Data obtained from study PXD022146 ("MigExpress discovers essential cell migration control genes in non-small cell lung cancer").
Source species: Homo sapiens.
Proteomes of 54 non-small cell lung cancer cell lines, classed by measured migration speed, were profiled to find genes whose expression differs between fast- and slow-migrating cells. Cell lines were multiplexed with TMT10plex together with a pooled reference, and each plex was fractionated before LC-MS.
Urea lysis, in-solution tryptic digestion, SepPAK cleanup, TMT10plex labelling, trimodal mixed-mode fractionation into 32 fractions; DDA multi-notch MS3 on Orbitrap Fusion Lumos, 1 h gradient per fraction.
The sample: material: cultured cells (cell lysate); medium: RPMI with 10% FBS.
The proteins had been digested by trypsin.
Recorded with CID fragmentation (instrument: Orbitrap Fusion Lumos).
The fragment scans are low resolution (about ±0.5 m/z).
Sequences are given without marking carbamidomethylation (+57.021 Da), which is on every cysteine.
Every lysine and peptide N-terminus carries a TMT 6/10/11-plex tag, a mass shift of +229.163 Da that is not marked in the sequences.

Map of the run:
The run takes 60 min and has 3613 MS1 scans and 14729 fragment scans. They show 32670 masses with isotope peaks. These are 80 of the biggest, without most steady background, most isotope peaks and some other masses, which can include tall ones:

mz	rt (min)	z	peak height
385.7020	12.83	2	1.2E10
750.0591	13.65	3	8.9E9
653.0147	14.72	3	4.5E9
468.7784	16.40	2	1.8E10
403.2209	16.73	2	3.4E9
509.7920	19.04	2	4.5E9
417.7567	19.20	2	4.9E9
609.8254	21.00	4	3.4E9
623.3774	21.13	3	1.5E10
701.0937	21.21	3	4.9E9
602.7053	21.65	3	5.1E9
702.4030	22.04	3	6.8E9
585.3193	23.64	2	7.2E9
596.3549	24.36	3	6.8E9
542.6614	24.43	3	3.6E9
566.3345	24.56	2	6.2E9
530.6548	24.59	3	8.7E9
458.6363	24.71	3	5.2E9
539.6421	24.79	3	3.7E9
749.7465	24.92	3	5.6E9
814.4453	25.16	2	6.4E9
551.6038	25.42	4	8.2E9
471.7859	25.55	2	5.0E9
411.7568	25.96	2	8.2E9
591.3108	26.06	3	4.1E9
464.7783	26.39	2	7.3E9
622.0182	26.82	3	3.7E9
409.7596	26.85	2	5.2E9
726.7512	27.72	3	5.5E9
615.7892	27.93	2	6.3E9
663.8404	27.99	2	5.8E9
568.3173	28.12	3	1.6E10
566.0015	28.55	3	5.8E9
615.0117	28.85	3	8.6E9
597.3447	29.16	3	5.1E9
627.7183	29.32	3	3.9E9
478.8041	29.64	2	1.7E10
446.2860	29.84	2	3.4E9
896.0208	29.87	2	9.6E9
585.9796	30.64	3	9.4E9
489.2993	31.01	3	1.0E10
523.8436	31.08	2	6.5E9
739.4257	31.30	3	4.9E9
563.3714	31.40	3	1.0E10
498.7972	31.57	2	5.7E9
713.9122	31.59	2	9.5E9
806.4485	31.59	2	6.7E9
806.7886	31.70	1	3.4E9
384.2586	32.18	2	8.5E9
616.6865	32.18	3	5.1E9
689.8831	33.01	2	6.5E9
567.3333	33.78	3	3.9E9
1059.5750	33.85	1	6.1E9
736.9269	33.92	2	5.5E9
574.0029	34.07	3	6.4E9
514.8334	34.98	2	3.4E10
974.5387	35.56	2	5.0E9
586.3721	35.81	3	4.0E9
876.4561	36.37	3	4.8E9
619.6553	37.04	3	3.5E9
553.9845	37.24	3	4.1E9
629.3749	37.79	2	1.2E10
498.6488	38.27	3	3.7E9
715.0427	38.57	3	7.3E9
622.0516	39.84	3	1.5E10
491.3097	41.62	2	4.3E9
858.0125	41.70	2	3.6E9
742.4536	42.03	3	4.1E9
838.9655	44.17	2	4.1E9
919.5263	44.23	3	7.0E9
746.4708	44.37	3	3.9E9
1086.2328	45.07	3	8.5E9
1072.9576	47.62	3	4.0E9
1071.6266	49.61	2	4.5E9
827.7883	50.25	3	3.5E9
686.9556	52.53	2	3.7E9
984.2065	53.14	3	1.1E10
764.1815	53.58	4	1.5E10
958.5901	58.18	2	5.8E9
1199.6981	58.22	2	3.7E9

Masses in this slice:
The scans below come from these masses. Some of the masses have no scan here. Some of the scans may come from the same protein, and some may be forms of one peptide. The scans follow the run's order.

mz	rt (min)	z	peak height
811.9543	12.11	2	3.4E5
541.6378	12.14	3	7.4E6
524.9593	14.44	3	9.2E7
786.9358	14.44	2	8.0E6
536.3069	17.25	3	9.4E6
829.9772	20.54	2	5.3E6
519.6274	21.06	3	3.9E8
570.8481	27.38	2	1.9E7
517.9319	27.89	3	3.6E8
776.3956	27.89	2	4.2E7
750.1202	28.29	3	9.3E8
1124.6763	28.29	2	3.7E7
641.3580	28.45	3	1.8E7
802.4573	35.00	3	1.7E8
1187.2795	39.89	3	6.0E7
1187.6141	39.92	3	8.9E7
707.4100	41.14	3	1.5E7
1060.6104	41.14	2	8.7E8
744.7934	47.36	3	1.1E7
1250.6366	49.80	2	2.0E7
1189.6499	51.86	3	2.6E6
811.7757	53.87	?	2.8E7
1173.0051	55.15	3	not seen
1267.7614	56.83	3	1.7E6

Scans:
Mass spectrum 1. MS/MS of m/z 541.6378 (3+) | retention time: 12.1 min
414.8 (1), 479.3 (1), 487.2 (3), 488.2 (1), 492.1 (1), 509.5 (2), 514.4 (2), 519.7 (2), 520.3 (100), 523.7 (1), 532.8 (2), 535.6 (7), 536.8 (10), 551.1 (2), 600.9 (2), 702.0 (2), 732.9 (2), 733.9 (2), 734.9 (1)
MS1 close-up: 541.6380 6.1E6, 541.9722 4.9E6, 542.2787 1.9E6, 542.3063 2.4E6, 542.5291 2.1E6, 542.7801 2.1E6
Explained peaks: [(551.1, "y4"), (536.8, "b5²⁺")]
Top candidate: KQIEDQM[Oxidation]TR
Confidence in the match: probable, 90%
Alternative assignments: none close
From: Protein mono-ADP-ribosyltransferase PARP4 (PARP4, Q9UKK3)

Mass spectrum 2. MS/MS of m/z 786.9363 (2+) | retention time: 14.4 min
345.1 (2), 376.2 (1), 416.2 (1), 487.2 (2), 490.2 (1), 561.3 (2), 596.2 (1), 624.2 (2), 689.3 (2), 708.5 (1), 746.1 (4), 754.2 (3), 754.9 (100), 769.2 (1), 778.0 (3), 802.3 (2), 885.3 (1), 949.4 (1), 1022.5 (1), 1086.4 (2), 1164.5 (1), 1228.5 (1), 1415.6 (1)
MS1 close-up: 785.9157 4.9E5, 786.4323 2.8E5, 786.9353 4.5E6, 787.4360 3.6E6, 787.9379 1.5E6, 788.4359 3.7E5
Explained peaks: [(376.2, "y1 +K"), (490.2, "y2 +N"), (561.3, "y3 +A"), (689.3, "y4 +Q"), (345.1, "b1 +D"), (416.2, "b2 +A"), (487.2, "b3 +A"), (624.2, "b4 +H"), (754.2, "b5-NH3"), (778.0, "prec-H2O²⁺")]
Top candidate: DAAHM[Oxidation]LQANK
Confidence in the match: probable, 90%
Alternative assignments: none close
From: Sperm-associated antigen 7 (SPAG7, O75391)

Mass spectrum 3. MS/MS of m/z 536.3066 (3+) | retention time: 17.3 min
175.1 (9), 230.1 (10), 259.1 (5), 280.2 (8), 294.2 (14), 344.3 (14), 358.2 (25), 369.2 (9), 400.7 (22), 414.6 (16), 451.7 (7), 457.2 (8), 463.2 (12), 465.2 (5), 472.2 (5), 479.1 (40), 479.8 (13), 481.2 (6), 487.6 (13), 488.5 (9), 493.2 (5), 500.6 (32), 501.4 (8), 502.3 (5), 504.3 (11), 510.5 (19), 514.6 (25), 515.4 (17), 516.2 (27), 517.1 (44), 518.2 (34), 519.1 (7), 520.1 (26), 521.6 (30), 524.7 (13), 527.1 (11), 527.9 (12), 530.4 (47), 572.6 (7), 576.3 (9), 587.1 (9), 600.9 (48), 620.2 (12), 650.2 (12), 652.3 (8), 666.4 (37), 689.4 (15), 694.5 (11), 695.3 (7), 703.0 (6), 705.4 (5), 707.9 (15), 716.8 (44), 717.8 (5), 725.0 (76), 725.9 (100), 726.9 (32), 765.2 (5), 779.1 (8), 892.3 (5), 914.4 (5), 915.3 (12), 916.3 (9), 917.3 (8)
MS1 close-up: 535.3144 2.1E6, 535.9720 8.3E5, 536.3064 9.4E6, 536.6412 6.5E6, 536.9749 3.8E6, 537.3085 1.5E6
Explained peaks: [(175.1, "y1 +R"), (650.2, "y5"), (779.1, "y6 +E"), (892.3, "y7 +I"), (294.2, "b1²⁺ +K"), (358.2, "b2²⁺ +Q"), (479.1, "b4²⁺ +IE"), (600.9, "b6²⁺ +DQ"), (666.4, "b7²⁺ +M"), (716.8, "b8²⁺ +T"), (527.9, "b5-H2O²⁺"), (707.9, "b8-H2O²⁺"), (530.4, "prec-H2O³⁺")]
Top candidate: KQIEDQMTR
Confidence in the match: confident, 99%
Alternative assignments: none close
From: Protein mono-ADP-ribosyltransferase PARP4 (PARP4, Q9UKK3)

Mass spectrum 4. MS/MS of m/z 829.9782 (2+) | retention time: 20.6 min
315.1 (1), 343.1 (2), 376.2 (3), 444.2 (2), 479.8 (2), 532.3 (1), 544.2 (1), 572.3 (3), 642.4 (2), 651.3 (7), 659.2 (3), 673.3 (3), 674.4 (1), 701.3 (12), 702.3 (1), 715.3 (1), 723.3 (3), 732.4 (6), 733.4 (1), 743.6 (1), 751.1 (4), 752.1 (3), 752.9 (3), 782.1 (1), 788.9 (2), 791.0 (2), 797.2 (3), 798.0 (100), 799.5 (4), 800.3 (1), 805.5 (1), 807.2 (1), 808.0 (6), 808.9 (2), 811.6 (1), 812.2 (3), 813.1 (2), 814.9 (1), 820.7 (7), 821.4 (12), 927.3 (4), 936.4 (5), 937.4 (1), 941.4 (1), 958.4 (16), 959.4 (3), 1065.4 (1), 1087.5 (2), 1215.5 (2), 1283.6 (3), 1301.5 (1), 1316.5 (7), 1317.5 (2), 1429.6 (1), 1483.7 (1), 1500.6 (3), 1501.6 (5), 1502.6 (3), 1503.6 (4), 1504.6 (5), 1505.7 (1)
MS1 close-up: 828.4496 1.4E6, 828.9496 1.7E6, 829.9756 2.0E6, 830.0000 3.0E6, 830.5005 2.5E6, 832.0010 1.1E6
Explained peaks: [(732.4, "y7"), (1316.5, "y10 +KLN"), (343.1, "b1 +I"), (733.4, "y7 13C"), (1317.5, "y10 13C")]
Top candidate: IKLNSDSVNPN
Confidence in the match: unlikely, 25%
Alternative assignments: SKFDEM[Oxidation]AK, unlikely, 15%
From: Protein SPO16 homolog (SPO16, Q5VVC0), if the peptide is right

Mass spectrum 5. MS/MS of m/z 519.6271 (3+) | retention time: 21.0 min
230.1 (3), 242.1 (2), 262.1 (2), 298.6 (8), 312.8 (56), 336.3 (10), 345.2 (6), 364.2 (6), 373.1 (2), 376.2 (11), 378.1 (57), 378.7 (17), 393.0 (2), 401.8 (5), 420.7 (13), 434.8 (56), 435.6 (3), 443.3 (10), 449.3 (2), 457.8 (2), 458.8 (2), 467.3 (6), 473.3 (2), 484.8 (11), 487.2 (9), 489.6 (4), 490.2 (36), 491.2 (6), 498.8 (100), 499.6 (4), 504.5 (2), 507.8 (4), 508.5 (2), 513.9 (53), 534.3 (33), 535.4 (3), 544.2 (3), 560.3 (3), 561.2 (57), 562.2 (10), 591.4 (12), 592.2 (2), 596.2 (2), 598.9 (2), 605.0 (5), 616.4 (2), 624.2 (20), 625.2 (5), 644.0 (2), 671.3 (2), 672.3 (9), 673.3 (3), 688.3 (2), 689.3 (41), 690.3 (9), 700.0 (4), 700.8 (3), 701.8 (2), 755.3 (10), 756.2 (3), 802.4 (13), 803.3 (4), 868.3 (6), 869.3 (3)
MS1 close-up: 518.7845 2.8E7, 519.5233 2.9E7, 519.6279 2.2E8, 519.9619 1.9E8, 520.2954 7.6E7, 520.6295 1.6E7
Compared with scan 2, the neutral mass is about 16.00 Da lighter. Shared peaks include that scan's b3, b4, y1, y2, y3 and y4.
Explained peaks: [(376.2, "y1 +K"), (490.2, "y2 +N"), (561.2, "y3 +A"), (689.3, "y4 +Q"), (802.4, "y5 +L"), (401.8, "y5²⁺"), (467.3, "y6²⁺ +M"), (487.2, "b3 +DAA"), (624.2, "b4 +H"), (312.8, "b4²⁺"), (755.3, "b5 +M"), (378.1, "b5²⁺"), (868.3, "b6 +L"), (434.8, "b6²⁺"), (498.8, "b7²⁺ +Q"), (534.3, "b8²⁺ +A"), (591.4, "b9²⁺ +N"), (544.2, "y3-NH3"), (671.3, "y4-H2O"), (672.3, "y4-NH3"), (513.9, "prec-H2O³⁺"), (491.2, "y2 13C"), (562.2, "y3 13C"), (625.2, "b4 13C"), (673.3, "y4-NH3 13C"), (690.3, "y4 13C"), (756.2, "b5 13C"), (803.3, "y5 13C"), (869.3, "b6 13C")]
Top candidate: DAAHMLQANK
Confidence in the match: confident, 99%
Alternative assignments: none close
From: Sperm-associated antigen 7 (SPAG7, O75391)

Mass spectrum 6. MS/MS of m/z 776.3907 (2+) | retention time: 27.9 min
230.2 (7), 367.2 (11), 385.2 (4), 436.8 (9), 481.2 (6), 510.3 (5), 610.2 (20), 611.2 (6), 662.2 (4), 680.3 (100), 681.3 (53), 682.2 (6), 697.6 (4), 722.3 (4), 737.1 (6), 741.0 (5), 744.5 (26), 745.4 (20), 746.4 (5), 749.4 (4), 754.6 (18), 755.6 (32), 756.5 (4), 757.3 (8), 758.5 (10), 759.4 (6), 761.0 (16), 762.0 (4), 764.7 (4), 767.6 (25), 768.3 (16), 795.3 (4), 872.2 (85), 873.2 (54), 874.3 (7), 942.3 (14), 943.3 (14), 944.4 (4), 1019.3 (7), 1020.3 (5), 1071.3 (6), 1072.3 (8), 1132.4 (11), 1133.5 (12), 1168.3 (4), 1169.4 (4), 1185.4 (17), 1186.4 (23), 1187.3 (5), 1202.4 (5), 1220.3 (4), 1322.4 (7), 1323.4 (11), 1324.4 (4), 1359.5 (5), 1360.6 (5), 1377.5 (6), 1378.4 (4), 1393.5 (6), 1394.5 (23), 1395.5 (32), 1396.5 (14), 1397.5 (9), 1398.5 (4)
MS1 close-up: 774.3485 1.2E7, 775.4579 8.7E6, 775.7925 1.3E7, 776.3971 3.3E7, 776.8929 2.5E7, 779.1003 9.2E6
Explained peaks: [(680.3, "y6"), (795.3, "y7 +D"), (942.3, "y8 +F"), (1071.3, "y9 +E"), (1185.4, "y10 +N"), (367.2, "b1 +H"), (481.2, "b2 +N"), (610.2, "b3 +E"), (757.3, "b4 +F"), (872.2, "b5 +D"), (436.8, "b5²⁺"), (1019.3, "b6 +F"), (1132.4, "b7 +I"), (1377.5, "b10 +SGT"), (662.2, "y6-H2O"), (1168.3, "y10-NH3"), (1202.4, "b8-NH3"), (1359.5, "b10-H2O"), (767.6, "prec-H2O²⁺"), (611.2, "b3 13C"), (681.3, "y6 13C"), (873.2, "b5 13C"), (1020.3, "b6 13C"), (1169.4, "y10-NH3 13C"), (1378.4, "b10 13C")]
Top candidate: HNEFDFISGTR
Confidence in the match: confident, 99%
Alternative assignments: none close
From: Bifunctional 3'-phosphoadenosine 5'-phosphosulfate synthase 2 (PAPSS2, O95340)

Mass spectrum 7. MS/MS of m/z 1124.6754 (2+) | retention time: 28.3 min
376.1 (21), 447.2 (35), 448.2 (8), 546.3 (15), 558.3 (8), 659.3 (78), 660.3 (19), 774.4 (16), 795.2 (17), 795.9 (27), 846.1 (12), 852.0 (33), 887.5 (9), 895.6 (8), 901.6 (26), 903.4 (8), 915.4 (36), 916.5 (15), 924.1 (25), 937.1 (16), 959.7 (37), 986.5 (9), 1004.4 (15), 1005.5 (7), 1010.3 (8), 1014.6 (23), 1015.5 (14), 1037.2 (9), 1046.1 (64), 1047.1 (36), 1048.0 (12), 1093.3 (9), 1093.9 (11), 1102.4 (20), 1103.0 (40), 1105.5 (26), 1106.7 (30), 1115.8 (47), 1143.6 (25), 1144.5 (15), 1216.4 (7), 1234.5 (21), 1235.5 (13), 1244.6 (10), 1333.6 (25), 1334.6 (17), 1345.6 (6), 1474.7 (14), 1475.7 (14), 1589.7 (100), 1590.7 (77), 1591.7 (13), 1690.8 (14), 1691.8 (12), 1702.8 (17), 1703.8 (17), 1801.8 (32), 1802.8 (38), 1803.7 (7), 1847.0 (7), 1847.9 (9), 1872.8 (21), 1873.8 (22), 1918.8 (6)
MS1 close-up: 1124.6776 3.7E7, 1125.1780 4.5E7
Explained peaks: [(376.1, "y1 +K"), (447.2, "y2 +A"), (546.3, "y3 +V"), (659.3, "y4 +L"), (774.4, "y5 +D"), (903.4, "y6 +E"), (1004.4, "y7 +T"), (1105.5, "y8 +T"), (1234.5, "y9 +E"), (1333.6, "y10 +V"), (1690.8, "y11 +K"), (846.1, "y11²⁺"), (895.6, "y12²⁺ +V"), (1847.0, "y13 +G"), (924.1, "y13²⁺"), (959.7, "y14²⁺ +A"), (558.3, "b4"), (915.4, "b5 +K"), (1014.6, "b6 +V"), (1143.6, "b7 +E"), (1244.6, "b8 +T"), (1345.6, "b9 +T"), (1474.7, "b10 +E"), (1589.7, "b11 +D"), (1702.8, "b12 +L"), (852.0, "b12²⁺"), (1801.8, "b13 +V"), (901.6, "b13²⁺"), (1872.8, "b14 +A"), (1216.4, "y9-H2O"), (887.5, "a5"), (986.5, "a6"), (1115.8, "prec-H2O²⁺"), (448.2, "y2 13C"), (660.3, "y4 13C"), (916.5, "b5 13C"), (1005.5, "y7 13C"), (1015.5, "b6 13C"), (1144.5, "b7 13C"), (1235.5, "y9 13C"), (1334.6, "y10 13C"), (1475.7, "b10 13C"), (1590.7, "b11 13C"), (1691.8, "y11 13C"), (1703.8, "b12 13C"), (1802.8, "b13 13C"), (1847.9, "y13 13C"), (1873.8, "b14 13C")]
Top candidate: TAGVKVETTEDLVAK
Confidence in the match: confident, 99%
Alternative assignments: none close
From: Electron transfer flavoprotein subunit beta (ETFB, P38117)

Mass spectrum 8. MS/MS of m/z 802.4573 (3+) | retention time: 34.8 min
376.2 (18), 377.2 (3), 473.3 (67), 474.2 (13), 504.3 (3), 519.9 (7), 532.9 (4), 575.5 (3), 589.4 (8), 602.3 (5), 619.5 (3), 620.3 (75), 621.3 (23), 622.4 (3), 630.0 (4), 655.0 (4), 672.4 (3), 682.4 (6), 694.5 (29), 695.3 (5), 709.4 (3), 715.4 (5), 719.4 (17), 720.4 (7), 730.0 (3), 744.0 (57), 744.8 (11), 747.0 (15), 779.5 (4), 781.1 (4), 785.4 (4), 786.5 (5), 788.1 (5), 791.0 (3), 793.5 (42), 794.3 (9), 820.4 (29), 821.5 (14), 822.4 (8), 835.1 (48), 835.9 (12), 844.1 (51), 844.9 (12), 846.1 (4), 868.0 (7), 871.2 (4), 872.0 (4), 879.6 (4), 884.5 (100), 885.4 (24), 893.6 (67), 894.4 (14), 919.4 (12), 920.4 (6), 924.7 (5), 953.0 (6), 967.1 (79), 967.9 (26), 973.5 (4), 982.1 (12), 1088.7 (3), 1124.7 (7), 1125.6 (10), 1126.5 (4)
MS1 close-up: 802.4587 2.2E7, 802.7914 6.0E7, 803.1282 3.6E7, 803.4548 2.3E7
Explained peaks: [(376.2, "y1 +K"), (473.3, "y2 +P"), (620.3, "y3 +F"), (719.4, "y4 +V"), (820.4, "y5 +T"), (919.4, "y6 +V"), (715.4, "b4"), (694.5, "b10²⁺"), (744.0, "b11²⁺ +V"), (793.5, "b12²⁺ +V"), (844.1, "b13²⁺ +T"), (893.6, "b14²⁺ +V"), (967.1, "b15²⁺ +F"), (602.3, "y3-H2O"), (835.1, "b13-H2O²⁺"), (884.5, "b14-H2O²⁺"), (377.2, "y1 13C"), (474.2, "y2 13C"), (621.3, "y3 13C"), (720.4, "y4 13C"), (821.5, "y5 13C"), (920.4, "y6 13C")]
Top candidate: ERVTPPEGYEVVTVFPK
Confidence in the match: confident, 99%
Alternative assignments: none close
From: PDZ and LIM domain protein 1 (PDLIM1, O00151)

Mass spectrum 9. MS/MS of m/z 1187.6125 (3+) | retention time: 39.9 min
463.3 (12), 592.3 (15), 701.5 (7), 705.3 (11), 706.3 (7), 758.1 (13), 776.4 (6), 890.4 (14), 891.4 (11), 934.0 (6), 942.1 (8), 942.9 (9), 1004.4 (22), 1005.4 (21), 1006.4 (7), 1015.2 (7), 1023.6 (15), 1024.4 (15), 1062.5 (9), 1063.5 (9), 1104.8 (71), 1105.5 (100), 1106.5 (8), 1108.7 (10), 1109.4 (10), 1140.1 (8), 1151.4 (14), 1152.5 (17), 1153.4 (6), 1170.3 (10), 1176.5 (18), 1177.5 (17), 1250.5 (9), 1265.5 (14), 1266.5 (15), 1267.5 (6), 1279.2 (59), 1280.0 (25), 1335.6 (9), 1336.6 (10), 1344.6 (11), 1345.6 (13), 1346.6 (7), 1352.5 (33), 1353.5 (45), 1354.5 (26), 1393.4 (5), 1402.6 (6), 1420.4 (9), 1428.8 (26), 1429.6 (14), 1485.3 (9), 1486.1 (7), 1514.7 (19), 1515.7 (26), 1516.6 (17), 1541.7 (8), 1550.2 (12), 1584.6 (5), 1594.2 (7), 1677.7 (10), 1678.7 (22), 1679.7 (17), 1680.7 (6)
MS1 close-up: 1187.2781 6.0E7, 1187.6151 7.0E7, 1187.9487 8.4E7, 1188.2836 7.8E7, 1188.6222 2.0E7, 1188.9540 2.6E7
Explained peaks: [(463.3, "y2 +SK"), (592.3, "y3 +E"), (705.3, "y4 +L"), (776.4, "y5 +A"), (890.4, "y6 +N"), (1004.4, "y7 +N"), (1151.4, "y8 +F"), (1265.5, "y9 +N"), (1352.5, "y10 +S"), (942.1, "y15²⁺"), (1023.6, "y16²⁺ +Y"), (1108.7, "y18²⁺ +GL"), (1250.5, "y21²⁺ +N[Deamidated]PA"), (1062.5, "b7"), (1345.6, "b10 +N[Deamidated]PA"), (1402.6, "b11 +G"), (1515.7, "b12 +L"), (1678.7, "b13 +Y"), (1105.5, "b18²⁺"), (1279.2, "b21²⁺ +SNF"), (1393.4, "b23²⁺ +NN"), (1428.8, "b24²⁺ +A"), (1485.3, "b25²⁺ +L"), (1550.2, "b26²⁺ +E"), (706.3, "y4 13C"), (1346.6, "b10 13C"), (1516.6, "b12 13C"), (1679.7, "b13 13C")]
Top candidate: VITNQYNN[Deamidated]PAGLYSSENISNFNNALESK
Confidence in the match: unlikely, 25%
Alternative assignments: VITNQYN[Deamidated]NPAGLYSSENISNFNNALESK, unlikely, 25%; VITN[Deamidated]QYNNPAGLYSSENISNFNNALESK, unlikely, 20%; VITNQ[Deamidated]YNNPAGLYSSENISNFNNALESK, unlikely, 5%
From: PDZ and LIM domain protein 1 (PDLIM1, O00151), if the peptide is right

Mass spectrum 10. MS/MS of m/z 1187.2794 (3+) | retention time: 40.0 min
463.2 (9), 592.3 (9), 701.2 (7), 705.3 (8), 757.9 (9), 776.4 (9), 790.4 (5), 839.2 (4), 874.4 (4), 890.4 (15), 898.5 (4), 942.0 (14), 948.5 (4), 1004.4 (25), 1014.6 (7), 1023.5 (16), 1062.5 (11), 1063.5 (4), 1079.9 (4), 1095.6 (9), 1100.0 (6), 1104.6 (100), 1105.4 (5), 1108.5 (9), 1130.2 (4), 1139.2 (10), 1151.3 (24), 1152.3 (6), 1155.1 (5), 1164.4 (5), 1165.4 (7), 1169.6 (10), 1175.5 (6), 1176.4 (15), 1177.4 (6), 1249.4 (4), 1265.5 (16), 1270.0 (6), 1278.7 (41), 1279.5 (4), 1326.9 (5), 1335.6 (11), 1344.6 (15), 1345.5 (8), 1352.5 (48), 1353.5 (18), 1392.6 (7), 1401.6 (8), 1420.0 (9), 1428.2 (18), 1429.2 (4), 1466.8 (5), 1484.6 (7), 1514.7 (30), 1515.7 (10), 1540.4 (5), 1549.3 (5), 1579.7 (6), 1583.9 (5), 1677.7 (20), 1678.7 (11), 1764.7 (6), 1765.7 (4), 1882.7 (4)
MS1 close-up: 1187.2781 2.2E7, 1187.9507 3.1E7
Explained peaks: [(463.2, "y2 +SK"), (592.3, "y3 +E"), (705.3, "y4 +L"), (776.4, "y5 +A"), (890.4, "y6 +N"), (1004.4, "y7 +N"), (1151.3, "y8 +F"), (1265.5, "y9 +N"), (1352.5, "y10 +S"), (1579.7, "y12 +NI"), (790.4, "y12²⁺"), (898.5, "y14²⁺ +SE"), (1882.7, "y15 +S"), (942.0, "y15²⁺"), (1023.5, "y16²⁺ +Y"), (1079.9, "y17²⁺ +L"), (1108.5, "y18²⁺ +G"), (1249.4, "y21²⁺ +NPA"), (948.5, "b6"), (1062.5, "b7 +N"), (1176.4, "b8 +N"), (1344.6, "b10 +PA"), (1401.6, "b11 +G"), (1514.7, "b12 +L"), (757.9, "b12²⁺"), (1677.7, "b13 +Y"), (1764.7, "b14 +S"), (1104.6, "b18²⁺"), (1278.7, "b21²⁺ +SNF"), (1392.6, "b23²⁺ +NN"), (1428.2, "b24²⁺ +A"), (1484.6, "b25²⁺ +L"), (1549.3, "b26²⁺ +E"), (1095.6, "b18-H2O²⁺"), (1139.2, "b19-H2O²⁺"), (1335.6, "b22²⁺ or y10-NH3"), (1063.5, "b7 13C"), (1152.3, "y8 13C"), (1177.4, "b8 13C"), (1345.5, "b10 13C"), (1353.5, "y10 13C"), (1515.7, "b12 13C"), (1678.7, "b13 13C"), (1765.7, "b14 13C")]
Top candidate: VITNQYNNPAGLYSSENISNFNNALESK
Confidence in the match: confident, 99%
Alternative assignments: none close
From: PDZ and LIM domain protein 1 (PDLIM1, O00151)

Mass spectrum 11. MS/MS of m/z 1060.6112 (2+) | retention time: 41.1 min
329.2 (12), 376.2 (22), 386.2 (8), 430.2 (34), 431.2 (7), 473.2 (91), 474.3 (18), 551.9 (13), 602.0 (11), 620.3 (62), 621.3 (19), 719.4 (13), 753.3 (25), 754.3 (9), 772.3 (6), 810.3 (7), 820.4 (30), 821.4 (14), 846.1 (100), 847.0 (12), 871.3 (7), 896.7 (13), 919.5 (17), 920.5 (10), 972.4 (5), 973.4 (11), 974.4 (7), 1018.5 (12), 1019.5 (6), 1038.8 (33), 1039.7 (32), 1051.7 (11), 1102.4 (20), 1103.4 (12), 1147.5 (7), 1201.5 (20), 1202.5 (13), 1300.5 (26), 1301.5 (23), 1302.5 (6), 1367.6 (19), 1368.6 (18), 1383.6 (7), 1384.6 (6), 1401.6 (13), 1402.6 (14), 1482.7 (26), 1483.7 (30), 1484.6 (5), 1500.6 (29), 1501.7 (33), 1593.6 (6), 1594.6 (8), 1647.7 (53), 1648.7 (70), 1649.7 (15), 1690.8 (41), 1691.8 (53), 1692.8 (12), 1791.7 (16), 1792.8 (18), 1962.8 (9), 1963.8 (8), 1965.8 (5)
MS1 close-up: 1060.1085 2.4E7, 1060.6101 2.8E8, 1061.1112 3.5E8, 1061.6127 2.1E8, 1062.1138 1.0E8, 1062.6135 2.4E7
Compared with scan 8, this peptide measures about 285.14 Da lighter. Shared peaks include that scan's y1, y2, y3, y4, y5 and y6. Moved by the same mass: that scan's b4 to 430.2 (b2 here).
Explained peaks: [(376.2, "y1 +K"), (473.2, "y2 +P"), (620.3, "y3 +F"), (719.4, "y4 +V"), (820.4, "y5 +T"), (919.5, "y6 +V"), (1018.5, "y7 +V"), (1147.5, "y8 +E"), (1367.6, "y10 +GY"), (1593.6, "y12 +PE"), (1690.8, "y13 +P"), (846.1, "y13²⁺"), (1791.7, "y14 +T"), (896.7, "y14²⁺"), (329.2, "b1 +V"), (430.2, "b2 +T"), (753.3, "b5 +PPE"), (810.3, "b6 +G"), (973.4, "b7 +Y"), (1102.4, "b8 +E"), (1201.5, "b9 +V"), (1300.5, "b10 +V"), (1401.6, "b11 +T"), (1500.6, "b12 +V"), (1647.7, "b13 +F"), (1383.6, "b11-H2O"), (1482.7, "b12-H2O"), (1051.7, "prec-H2O²⁺"), (431.2, "b2 13C"), (474.3, "y2 13C"), (621.3, "y3 13C"), (754.3, "b5 13C"), (821.4, "y5 13C"), (920.5, "y6 13C"), (974.4, "b7 13C"), (1019.5, "y7 13C"), (1103.4, "b8 13C"), (1202.5, "b9 13C"), (1301.5, "b10 13C"), (1368.6, "y10 13C"), (1384.6, "b11-H2O 13C"), (1402.6, "b11 13C"), (1501.7, "b12 13C"), (1691.8, "y13 13C"), (1792.8, "y14 13C")]
Top candidate: VTPPEGYEVVTVFPK
Confidence in the match: confident, 99%
Alternative assignments: none close
From: PDZ and LIM domain protein 1 (PDLIM1, O00151)

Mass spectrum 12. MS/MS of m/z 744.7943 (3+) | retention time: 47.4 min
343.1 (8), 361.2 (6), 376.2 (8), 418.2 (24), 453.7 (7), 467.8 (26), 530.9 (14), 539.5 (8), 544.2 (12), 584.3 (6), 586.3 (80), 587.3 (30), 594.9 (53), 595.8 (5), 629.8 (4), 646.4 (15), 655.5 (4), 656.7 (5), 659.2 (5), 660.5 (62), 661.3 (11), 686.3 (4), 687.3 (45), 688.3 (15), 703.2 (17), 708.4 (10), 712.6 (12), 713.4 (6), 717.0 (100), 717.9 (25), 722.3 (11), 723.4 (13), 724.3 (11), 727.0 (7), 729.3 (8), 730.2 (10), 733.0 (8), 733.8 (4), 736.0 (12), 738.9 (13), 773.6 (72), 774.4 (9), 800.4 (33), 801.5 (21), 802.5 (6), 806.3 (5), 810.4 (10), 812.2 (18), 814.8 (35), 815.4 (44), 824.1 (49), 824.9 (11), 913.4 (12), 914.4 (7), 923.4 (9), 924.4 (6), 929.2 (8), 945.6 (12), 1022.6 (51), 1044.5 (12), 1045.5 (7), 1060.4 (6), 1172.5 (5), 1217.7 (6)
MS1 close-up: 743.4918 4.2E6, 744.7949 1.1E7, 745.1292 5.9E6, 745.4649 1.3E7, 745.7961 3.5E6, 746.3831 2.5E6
Explained peaks: [(376.2, "y1 +K"), (586.3, "y3 +PI"), (687.3, "y4 +T"), (800.4, "y5 +L"), (913.4, "y6 +I"), (1044.5, "y7 +M"), (1172.5, "y8 +Q"), (655.5, "y9²⁺ +H"), (945.6, "y14²⁺"), (343.1, "b1 +I"), (810.4, "b5"), (923.4, "b6 +L"), (1060.4, "b7 +H"), (530.9, "b7²⁺"), (594.9, "b8²⁺ +Q"), (660.5, "b9²⁺ +M"), (717.0, "b10²⁺ +I"), (773.6, "b11²⁺ +L"), (824.1, "b12²⁺ +T"), (929.2, "b14²⁺ +PI"), (646.4, "y9-H2O²⁺"), (738.9, "prec-H2O³⁺"), (587.3, "y3 13C"), (688.3, "y4 13C"), (801.5, "y5 13C"), (914.4, "y6 13C"), (924.4, "b6 13C"), (1045.5, "y7 13C")]
Top candidate: IPLQELHQMILTPIK
Confidence in the match: confident, 99%
Alternative assignments: none close
From: Protein Smaug homolog 1 (SAMD4A, Q9UPU9)

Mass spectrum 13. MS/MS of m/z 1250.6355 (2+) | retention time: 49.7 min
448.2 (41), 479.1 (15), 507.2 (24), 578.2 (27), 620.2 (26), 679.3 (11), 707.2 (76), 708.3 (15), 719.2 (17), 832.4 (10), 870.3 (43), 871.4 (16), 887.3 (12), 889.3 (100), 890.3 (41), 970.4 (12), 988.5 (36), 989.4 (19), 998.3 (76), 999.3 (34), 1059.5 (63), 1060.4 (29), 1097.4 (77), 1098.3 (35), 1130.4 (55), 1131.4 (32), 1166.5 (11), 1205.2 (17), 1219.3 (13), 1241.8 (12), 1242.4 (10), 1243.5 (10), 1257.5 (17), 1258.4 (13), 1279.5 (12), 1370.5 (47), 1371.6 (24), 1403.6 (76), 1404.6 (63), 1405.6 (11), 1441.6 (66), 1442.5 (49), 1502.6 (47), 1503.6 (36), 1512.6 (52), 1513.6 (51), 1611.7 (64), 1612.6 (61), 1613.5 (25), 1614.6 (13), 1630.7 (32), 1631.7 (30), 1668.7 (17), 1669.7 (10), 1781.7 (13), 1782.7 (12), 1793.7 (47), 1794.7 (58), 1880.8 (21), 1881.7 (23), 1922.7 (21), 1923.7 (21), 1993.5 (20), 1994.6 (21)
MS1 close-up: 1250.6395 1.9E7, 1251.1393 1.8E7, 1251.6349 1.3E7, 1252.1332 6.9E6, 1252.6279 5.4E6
Explained peaks: [(448.2, "y3 +LCR"), (620.2, "y5 +GD"), (719.2, "y6 +V"), (832.4, "y7 +L"), (889.3, "y8 +G"), (988.5, "y9 +V"), (1059.5, "y10 +A"), (1130.4, "y11 +A"), (1243.5, "y12 +L"), (1403.6, "y13 +C"), (1502.6, "y14 +V"), (1630.7, "y15 +Q"), (1793.7, "y16 +Y"), (1922.7, "y17 +E"), (507.2, "b2 +NY"), (578.2, "b3 +A"), (707.2, "b4 +E"), (870.3, "b5 +Y"), (998.3, "b6 +Q"), (1097.4, "b7 +V"), (1257.5, "b8 +C"), (1370.5, "b9 +L"), (1441.6, "b10 +A"), (1512.6, "b11 +A"), (1611.7, "b12 +V"), (1668.7, "b13 +G"), (1781.7, "b14 +L"), (1880.8, "b15 +V"), (479.1, "a2"), (679.3, "a4"), (970.4, "a6 or y9-H2O"), (1241.8, "prec-H2O²⁺"), (1242.4, "prec-NH3²⁺"), (708.3, "b4 13C"), (871.4, "b5 13C"), (890.3, "y8 13C"), (989.4, "y9 13C"), (999.3, "b6 13C"), (1060.4, "y10 13C"), (1098.3, "b7 13C"), (1131.4, "y11 13C"), (1258.4, "b8 13C"), (1371.6, "b9 13C"), (1404.6, "y13 13C"), (1442.5, "b10 13C"), (1503.6, "y14 13C"), (1513.6, "b11 13C"), (1612.6, "b12 13C"), (1631.7, "y15 13C"), (1669.7, "b13 13C"), (1782.7, "b14 13C"), (1794.7, "y16 13C"), (1881.7, "b15 13C"), (1923.7, "y17 13C")]
Top candidate: NYAEYQVCLAAVGLVGDLCR
Confidence in the match: confident, 99%
Alternative assignments: none close
From: Importin subunit beta-1 (KPNB1, Q14974)

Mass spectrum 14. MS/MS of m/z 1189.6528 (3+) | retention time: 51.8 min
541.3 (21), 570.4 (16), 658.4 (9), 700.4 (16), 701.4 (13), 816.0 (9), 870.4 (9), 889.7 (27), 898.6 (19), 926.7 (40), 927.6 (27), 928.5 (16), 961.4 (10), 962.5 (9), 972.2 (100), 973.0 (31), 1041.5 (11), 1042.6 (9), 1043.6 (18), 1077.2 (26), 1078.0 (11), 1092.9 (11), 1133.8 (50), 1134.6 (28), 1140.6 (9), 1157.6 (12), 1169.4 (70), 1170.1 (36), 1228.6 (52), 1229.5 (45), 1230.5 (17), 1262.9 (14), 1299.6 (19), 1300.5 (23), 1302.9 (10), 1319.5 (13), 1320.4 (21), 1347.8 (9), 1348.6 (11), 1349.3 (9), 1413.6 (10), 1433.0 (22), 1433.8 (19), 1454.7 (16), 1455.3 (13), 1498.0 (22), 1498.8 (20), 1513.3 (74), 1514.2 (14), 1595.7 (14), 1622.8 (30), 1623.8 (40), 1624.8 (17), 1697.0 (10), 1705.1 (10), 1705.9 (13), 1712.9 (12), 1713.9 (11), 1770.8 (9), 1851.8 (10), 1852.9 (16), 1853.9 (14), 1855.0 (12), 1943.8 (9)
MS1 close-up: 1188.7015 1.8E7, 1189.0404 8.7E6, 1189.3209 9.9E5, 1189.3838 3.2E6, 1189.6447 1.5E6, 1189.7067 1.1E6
Explained peaks: [(541.3, "y5"), (961.4, "y9"), (1228.6, "y12 +PAV"), (1299.6, "y13 +A"), (1622.8, "y16 +PIL"), (1140.6, "y22²⁺"), (1348.6, "y25²⁺ +WET"), (870.4, "b4"), (898.6, "b12²⁺"), (972.2, "b13²⁺ +F"), (1077.2, "b15²⁺ +PI"), (1133.8, "b16²⁺ +L"), (1169.4, "b17²⁺ +A"), (1302.9, "b20²⁺ +PAV"), (1513.3, "b24²⁺"), (658.4, "a2"), (1157.6, "a6"), (1229.5, "y12 13C")]
Top candidate: KVSPWETSTSSFFPILAPAVGSYLPPTAR isolated at M+2
Confidence in the match: probable, 85%
Alternative assignments: none close
From: Protein mono-ADP-ribosyltransferase PARP4 (PARP4, Q9UKK3)

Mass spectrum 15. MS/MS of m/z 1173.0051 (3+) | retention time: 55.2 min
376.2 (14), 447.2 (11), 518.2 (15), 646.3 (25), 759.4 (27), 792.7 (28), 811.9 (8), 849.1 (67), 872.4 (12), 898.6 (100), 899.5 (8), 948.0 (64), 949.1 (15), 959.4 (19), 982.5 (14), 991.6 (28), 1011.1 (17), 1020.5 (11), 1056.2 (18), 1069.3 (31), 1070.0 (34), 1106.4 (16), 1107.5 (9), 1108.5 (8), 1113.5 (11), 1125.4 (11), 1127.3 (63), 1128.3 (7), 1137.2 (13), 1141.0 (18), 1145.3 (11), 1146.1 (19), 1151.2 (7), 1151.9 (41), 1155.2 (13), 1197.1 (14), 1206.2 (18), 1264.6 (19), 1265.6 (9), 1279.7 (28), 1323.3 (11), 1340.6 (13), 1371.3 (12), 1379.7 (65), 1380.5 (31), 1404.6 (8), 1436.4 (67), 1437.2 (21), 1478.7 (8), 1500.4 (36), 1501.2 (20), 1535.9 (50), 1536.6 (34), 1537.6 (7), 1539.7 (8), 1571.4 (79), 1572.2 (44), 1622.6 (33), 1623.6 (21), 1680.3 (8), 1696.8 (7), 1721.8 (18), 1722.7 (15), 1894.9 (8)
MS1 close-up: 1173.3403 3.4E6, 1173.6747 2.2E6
Explained peaks: [(376.2, "y1 +K"), (447.2, "y2 +A"), (518.2, "y3 +A"), (646.3, "y4 +Q"), (759.4, "y5 +I"), (872.4, "y6 +L"), (959.4, "y7 +S"), (1106.4, "y8 +M[Oxidation]"), (1264.6, "y10 +SA"), (1379.7, "y11 +D"), (1478.7, "y12 +V"), (1622.6, "y14 +SG"), (811.9, "y14²⁺"), (1721.8, "y15 +V"), (1146.1, "y21²⁺"), (1113.5, "b6"), (1340.6, "b8 +NL"), (792.7, "b11²⁺ +GGE"), (1696.8, "b12 +L"), (849.1, "b12²⁺"), (898.6, "b13²⁺ +V"), (1894.9, "b14 +V"), (948.0, "b14²⁺"), (991.6, "b15²⁺ +S"), (1020.5, "b16²⁺ +G"), (1070.0, "b17²⁺ +V"), (1127.3, "b18²⁺ +D"), (1206.2, "b20²⁺ +SA"), (1279.7, "b21²⁺ +M[Oxidation]"), (1323.3, "b22²⁺ +S"), (1436.4, "b24²⁺ +LI"), (1500.4, "b25²⁺ +Q"), (1535.9, "b26²⁺ +A"), (1571.4, "b27²⁺ +A"), (982.5, "b15-H2O²⁺"), (1011.1, "b16-H2O²⁺"), (1197.1, "b20-H2O²⁺"), (1107.5, "y8 13C"), (1265.6, "y10 13C"), (1380.5, "y11 13C"), (1623.6, "y14 13C"), (1722.7, "y15 13C")]
Top candidate: VKAEVQNLGGELVVSGVDSAM[Oxidation]SLIQAAK
Confidence in the match: confident, 99%
Alternative assignments: none close
From: Catenin alpha-1 (CTNNA1, P35221)

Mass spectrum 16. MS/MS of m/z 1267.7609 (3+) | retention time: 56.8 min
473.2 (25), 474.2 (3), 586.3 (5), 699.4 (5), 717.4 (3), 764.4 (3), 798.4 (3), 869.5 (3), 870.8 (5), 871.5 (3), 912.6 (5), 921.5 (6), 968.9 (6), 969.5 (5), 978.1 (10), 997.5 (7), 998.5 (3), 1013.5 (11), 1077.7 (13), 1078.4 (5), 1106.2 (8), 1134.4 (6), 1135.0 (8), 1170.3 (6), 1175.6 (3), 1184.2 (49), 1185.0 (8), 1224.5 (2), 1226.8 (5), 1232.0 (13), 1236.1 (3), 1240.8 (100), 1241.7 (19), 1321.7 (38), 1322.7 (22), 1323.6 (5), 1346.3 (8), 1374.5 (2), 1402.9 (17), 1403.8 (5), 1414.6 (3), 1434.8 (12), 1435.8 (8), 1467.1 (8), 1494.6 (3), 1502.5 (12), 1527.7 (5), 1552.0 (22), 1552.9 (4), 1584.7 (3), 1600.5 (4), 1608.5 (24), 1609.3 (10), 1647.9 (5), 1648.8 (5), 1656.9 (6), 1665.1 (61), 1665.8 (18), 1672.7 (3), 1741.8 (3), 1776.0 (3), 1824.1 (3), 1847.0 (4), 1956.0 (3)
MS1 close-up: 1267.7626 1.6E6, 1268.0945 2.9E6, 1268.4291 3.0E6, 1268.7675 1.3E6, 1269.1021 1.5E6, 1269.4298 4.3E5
Explained peaks: [(473.2, "y2 +PK"), (586.3, "y3 +L"), (699.4, "y4 +L"), (798.4, "y5 +V"), (869.5, "y6 +A"), (997.5, "y7 +Q"), (1224.5, "y9 +NI"), (1321.7, "y10 +P"), (1434.8, "y11 +L"), (1647.9, "y14 +GGV"), (1776.0, "y15 +Q"), (1847.0, "y16 +A"), (1414.6, "b8"), (1527.7, "b9 +L"), (764.4, "b9²⁺"), (1584.7, "b10 +G"), (921.5, "b13²⁺ +GVT"), (978.1, "b14²⁺ +I"), (1013.5, "b15²⁺ +A"), (1077.7, "b16²⁺ +Q"), (1106.2, "b17²⁺ +G"), (1135.0, "b18²⁺ +G"), (1184.2, "b19²⁺ +V"), (1240.8, "b20²⁺ +L"), (1346.3, "b22²⁺ +PN"), (1402.9, "b23²⁺ +I"), (1467.1, "b24²⁺ +Q"), (1502.5, "b25²⁺ +A"), (1552.0, "b26²⁺ +V"), (1608.5, "b27²⁺ +L"), (1665.1, "b28²⁺ +L"), (1232.0, "b20-H2O²⁺ or b20-NH3²⁺"), (474.2, "y2 13C"), (998.5, "y7 13C"), (1322.7, "y10 13C"), (1435.8, "y11 13C"), (1648.8, "y14 13C")]
Top candidate: NDEELNKLLGGVTIAQGGVLPNIQAVLLPK
Confidence in the match: confident, 99%
Alternative assignments: none close
From: Histone H2A type 1-A (H2AC1, Q96QV6) (or a close relative)

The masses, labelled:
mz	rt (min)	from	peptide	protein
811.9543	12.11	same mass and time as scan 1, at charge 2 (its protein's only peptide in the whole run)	KQIEDQM[Oxidation]TR	PARP4 (rests on one peptide)
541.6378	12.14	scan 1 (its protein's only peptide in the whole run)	KQIEDQM[Oxidation]TR	PARP4 (rests on one peptide)
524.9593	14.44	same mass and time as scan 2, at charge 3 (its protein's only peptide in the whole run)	DAAHM[Oxidation]LQANK	SPAG7 (rests on one peptide)
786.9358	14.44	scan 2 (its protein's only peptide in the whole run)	DAAHM[Oxidation]LQANK	SPAG7 (rests on one peptide)
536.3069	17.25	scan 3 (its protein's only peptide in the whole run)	KQIEDQMTR	PARP4 (rests on one peptide)
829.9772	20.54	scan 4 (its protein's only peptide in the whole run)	IKLNSDSVNPN (only a guess)	SPO16, if the peptide is right (rests on one peptide)
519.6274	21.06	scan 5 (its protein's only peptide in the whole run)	DAAHMLQANK	SPAG7 (rests on one peptide)
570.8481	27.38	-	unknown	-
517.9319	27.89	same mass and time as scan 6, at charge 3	HNEFDFISGTR	PAPSS2
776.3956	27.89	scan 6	HNEFDFISGTR	PAPSS2
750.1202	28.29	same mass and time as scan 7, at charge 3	TAGVKVETTEDLVAK	ETFB
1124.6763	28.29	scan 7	TAGVKVETTEDLVAK	ETFB
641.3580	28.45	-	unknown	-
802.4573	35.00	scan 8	ERVTPPEGYEVVTVFPK	PDLIM1
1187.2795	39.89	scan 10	VITNQYNNPAGLYSSENISNFNNALESK	PDLIM1
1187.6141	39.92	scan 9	VITNQYNN[Deamidated]PAGLYSSENISNFNNALESK (only a guess)	PDLIM1, if the peptide is right
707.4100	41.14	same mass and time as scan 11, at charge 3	VTPPEGYEVVTVFPK	PDLIM1
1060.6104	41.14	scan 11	VTPPEGYEVVTVFPK	PDLIM1
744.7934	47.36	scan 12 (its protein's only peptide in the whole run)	IPLQELHQMILTPIK	SAMD4A (rests on one peptide)
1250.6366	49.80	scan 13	NYAEYQVCLAAVGLVGDLCR	KPNB1
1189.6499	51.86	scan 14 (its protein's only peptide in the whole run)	KVSPWETSTSSFFPILAPAVGSYLPPTAR isolated at M+2	PARP4 (rests on one peptide)
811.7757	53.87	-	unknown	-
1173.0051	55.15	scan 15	VKAEVQNLGGELVVSGVDSAM[Oxidation]SLIQAAK	CTNNA1
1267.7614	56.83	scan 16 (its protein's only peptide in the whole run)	NDEELNKLLGGVTIAQGGVLPNIQAVLLPK	H2AC1 (or a close relative) (rests on one peptide)

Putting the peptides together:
- Scans 1, 3 and 14: 2 peptides of Protein mono-ADP-ribosyltransferase PARP4 (PARP4, Q9UKK3). These scans cover residues 1037-1045 and 1304-1332 of its 1724 residues.
- Scans 8, 10 and 11: 3 peptides of PDZ and LIM domain protein 1 (PDLIM1, O00151). These scans cover residues 139-166 and 313-329 of its 329 residues. Scan 9 may belong here too.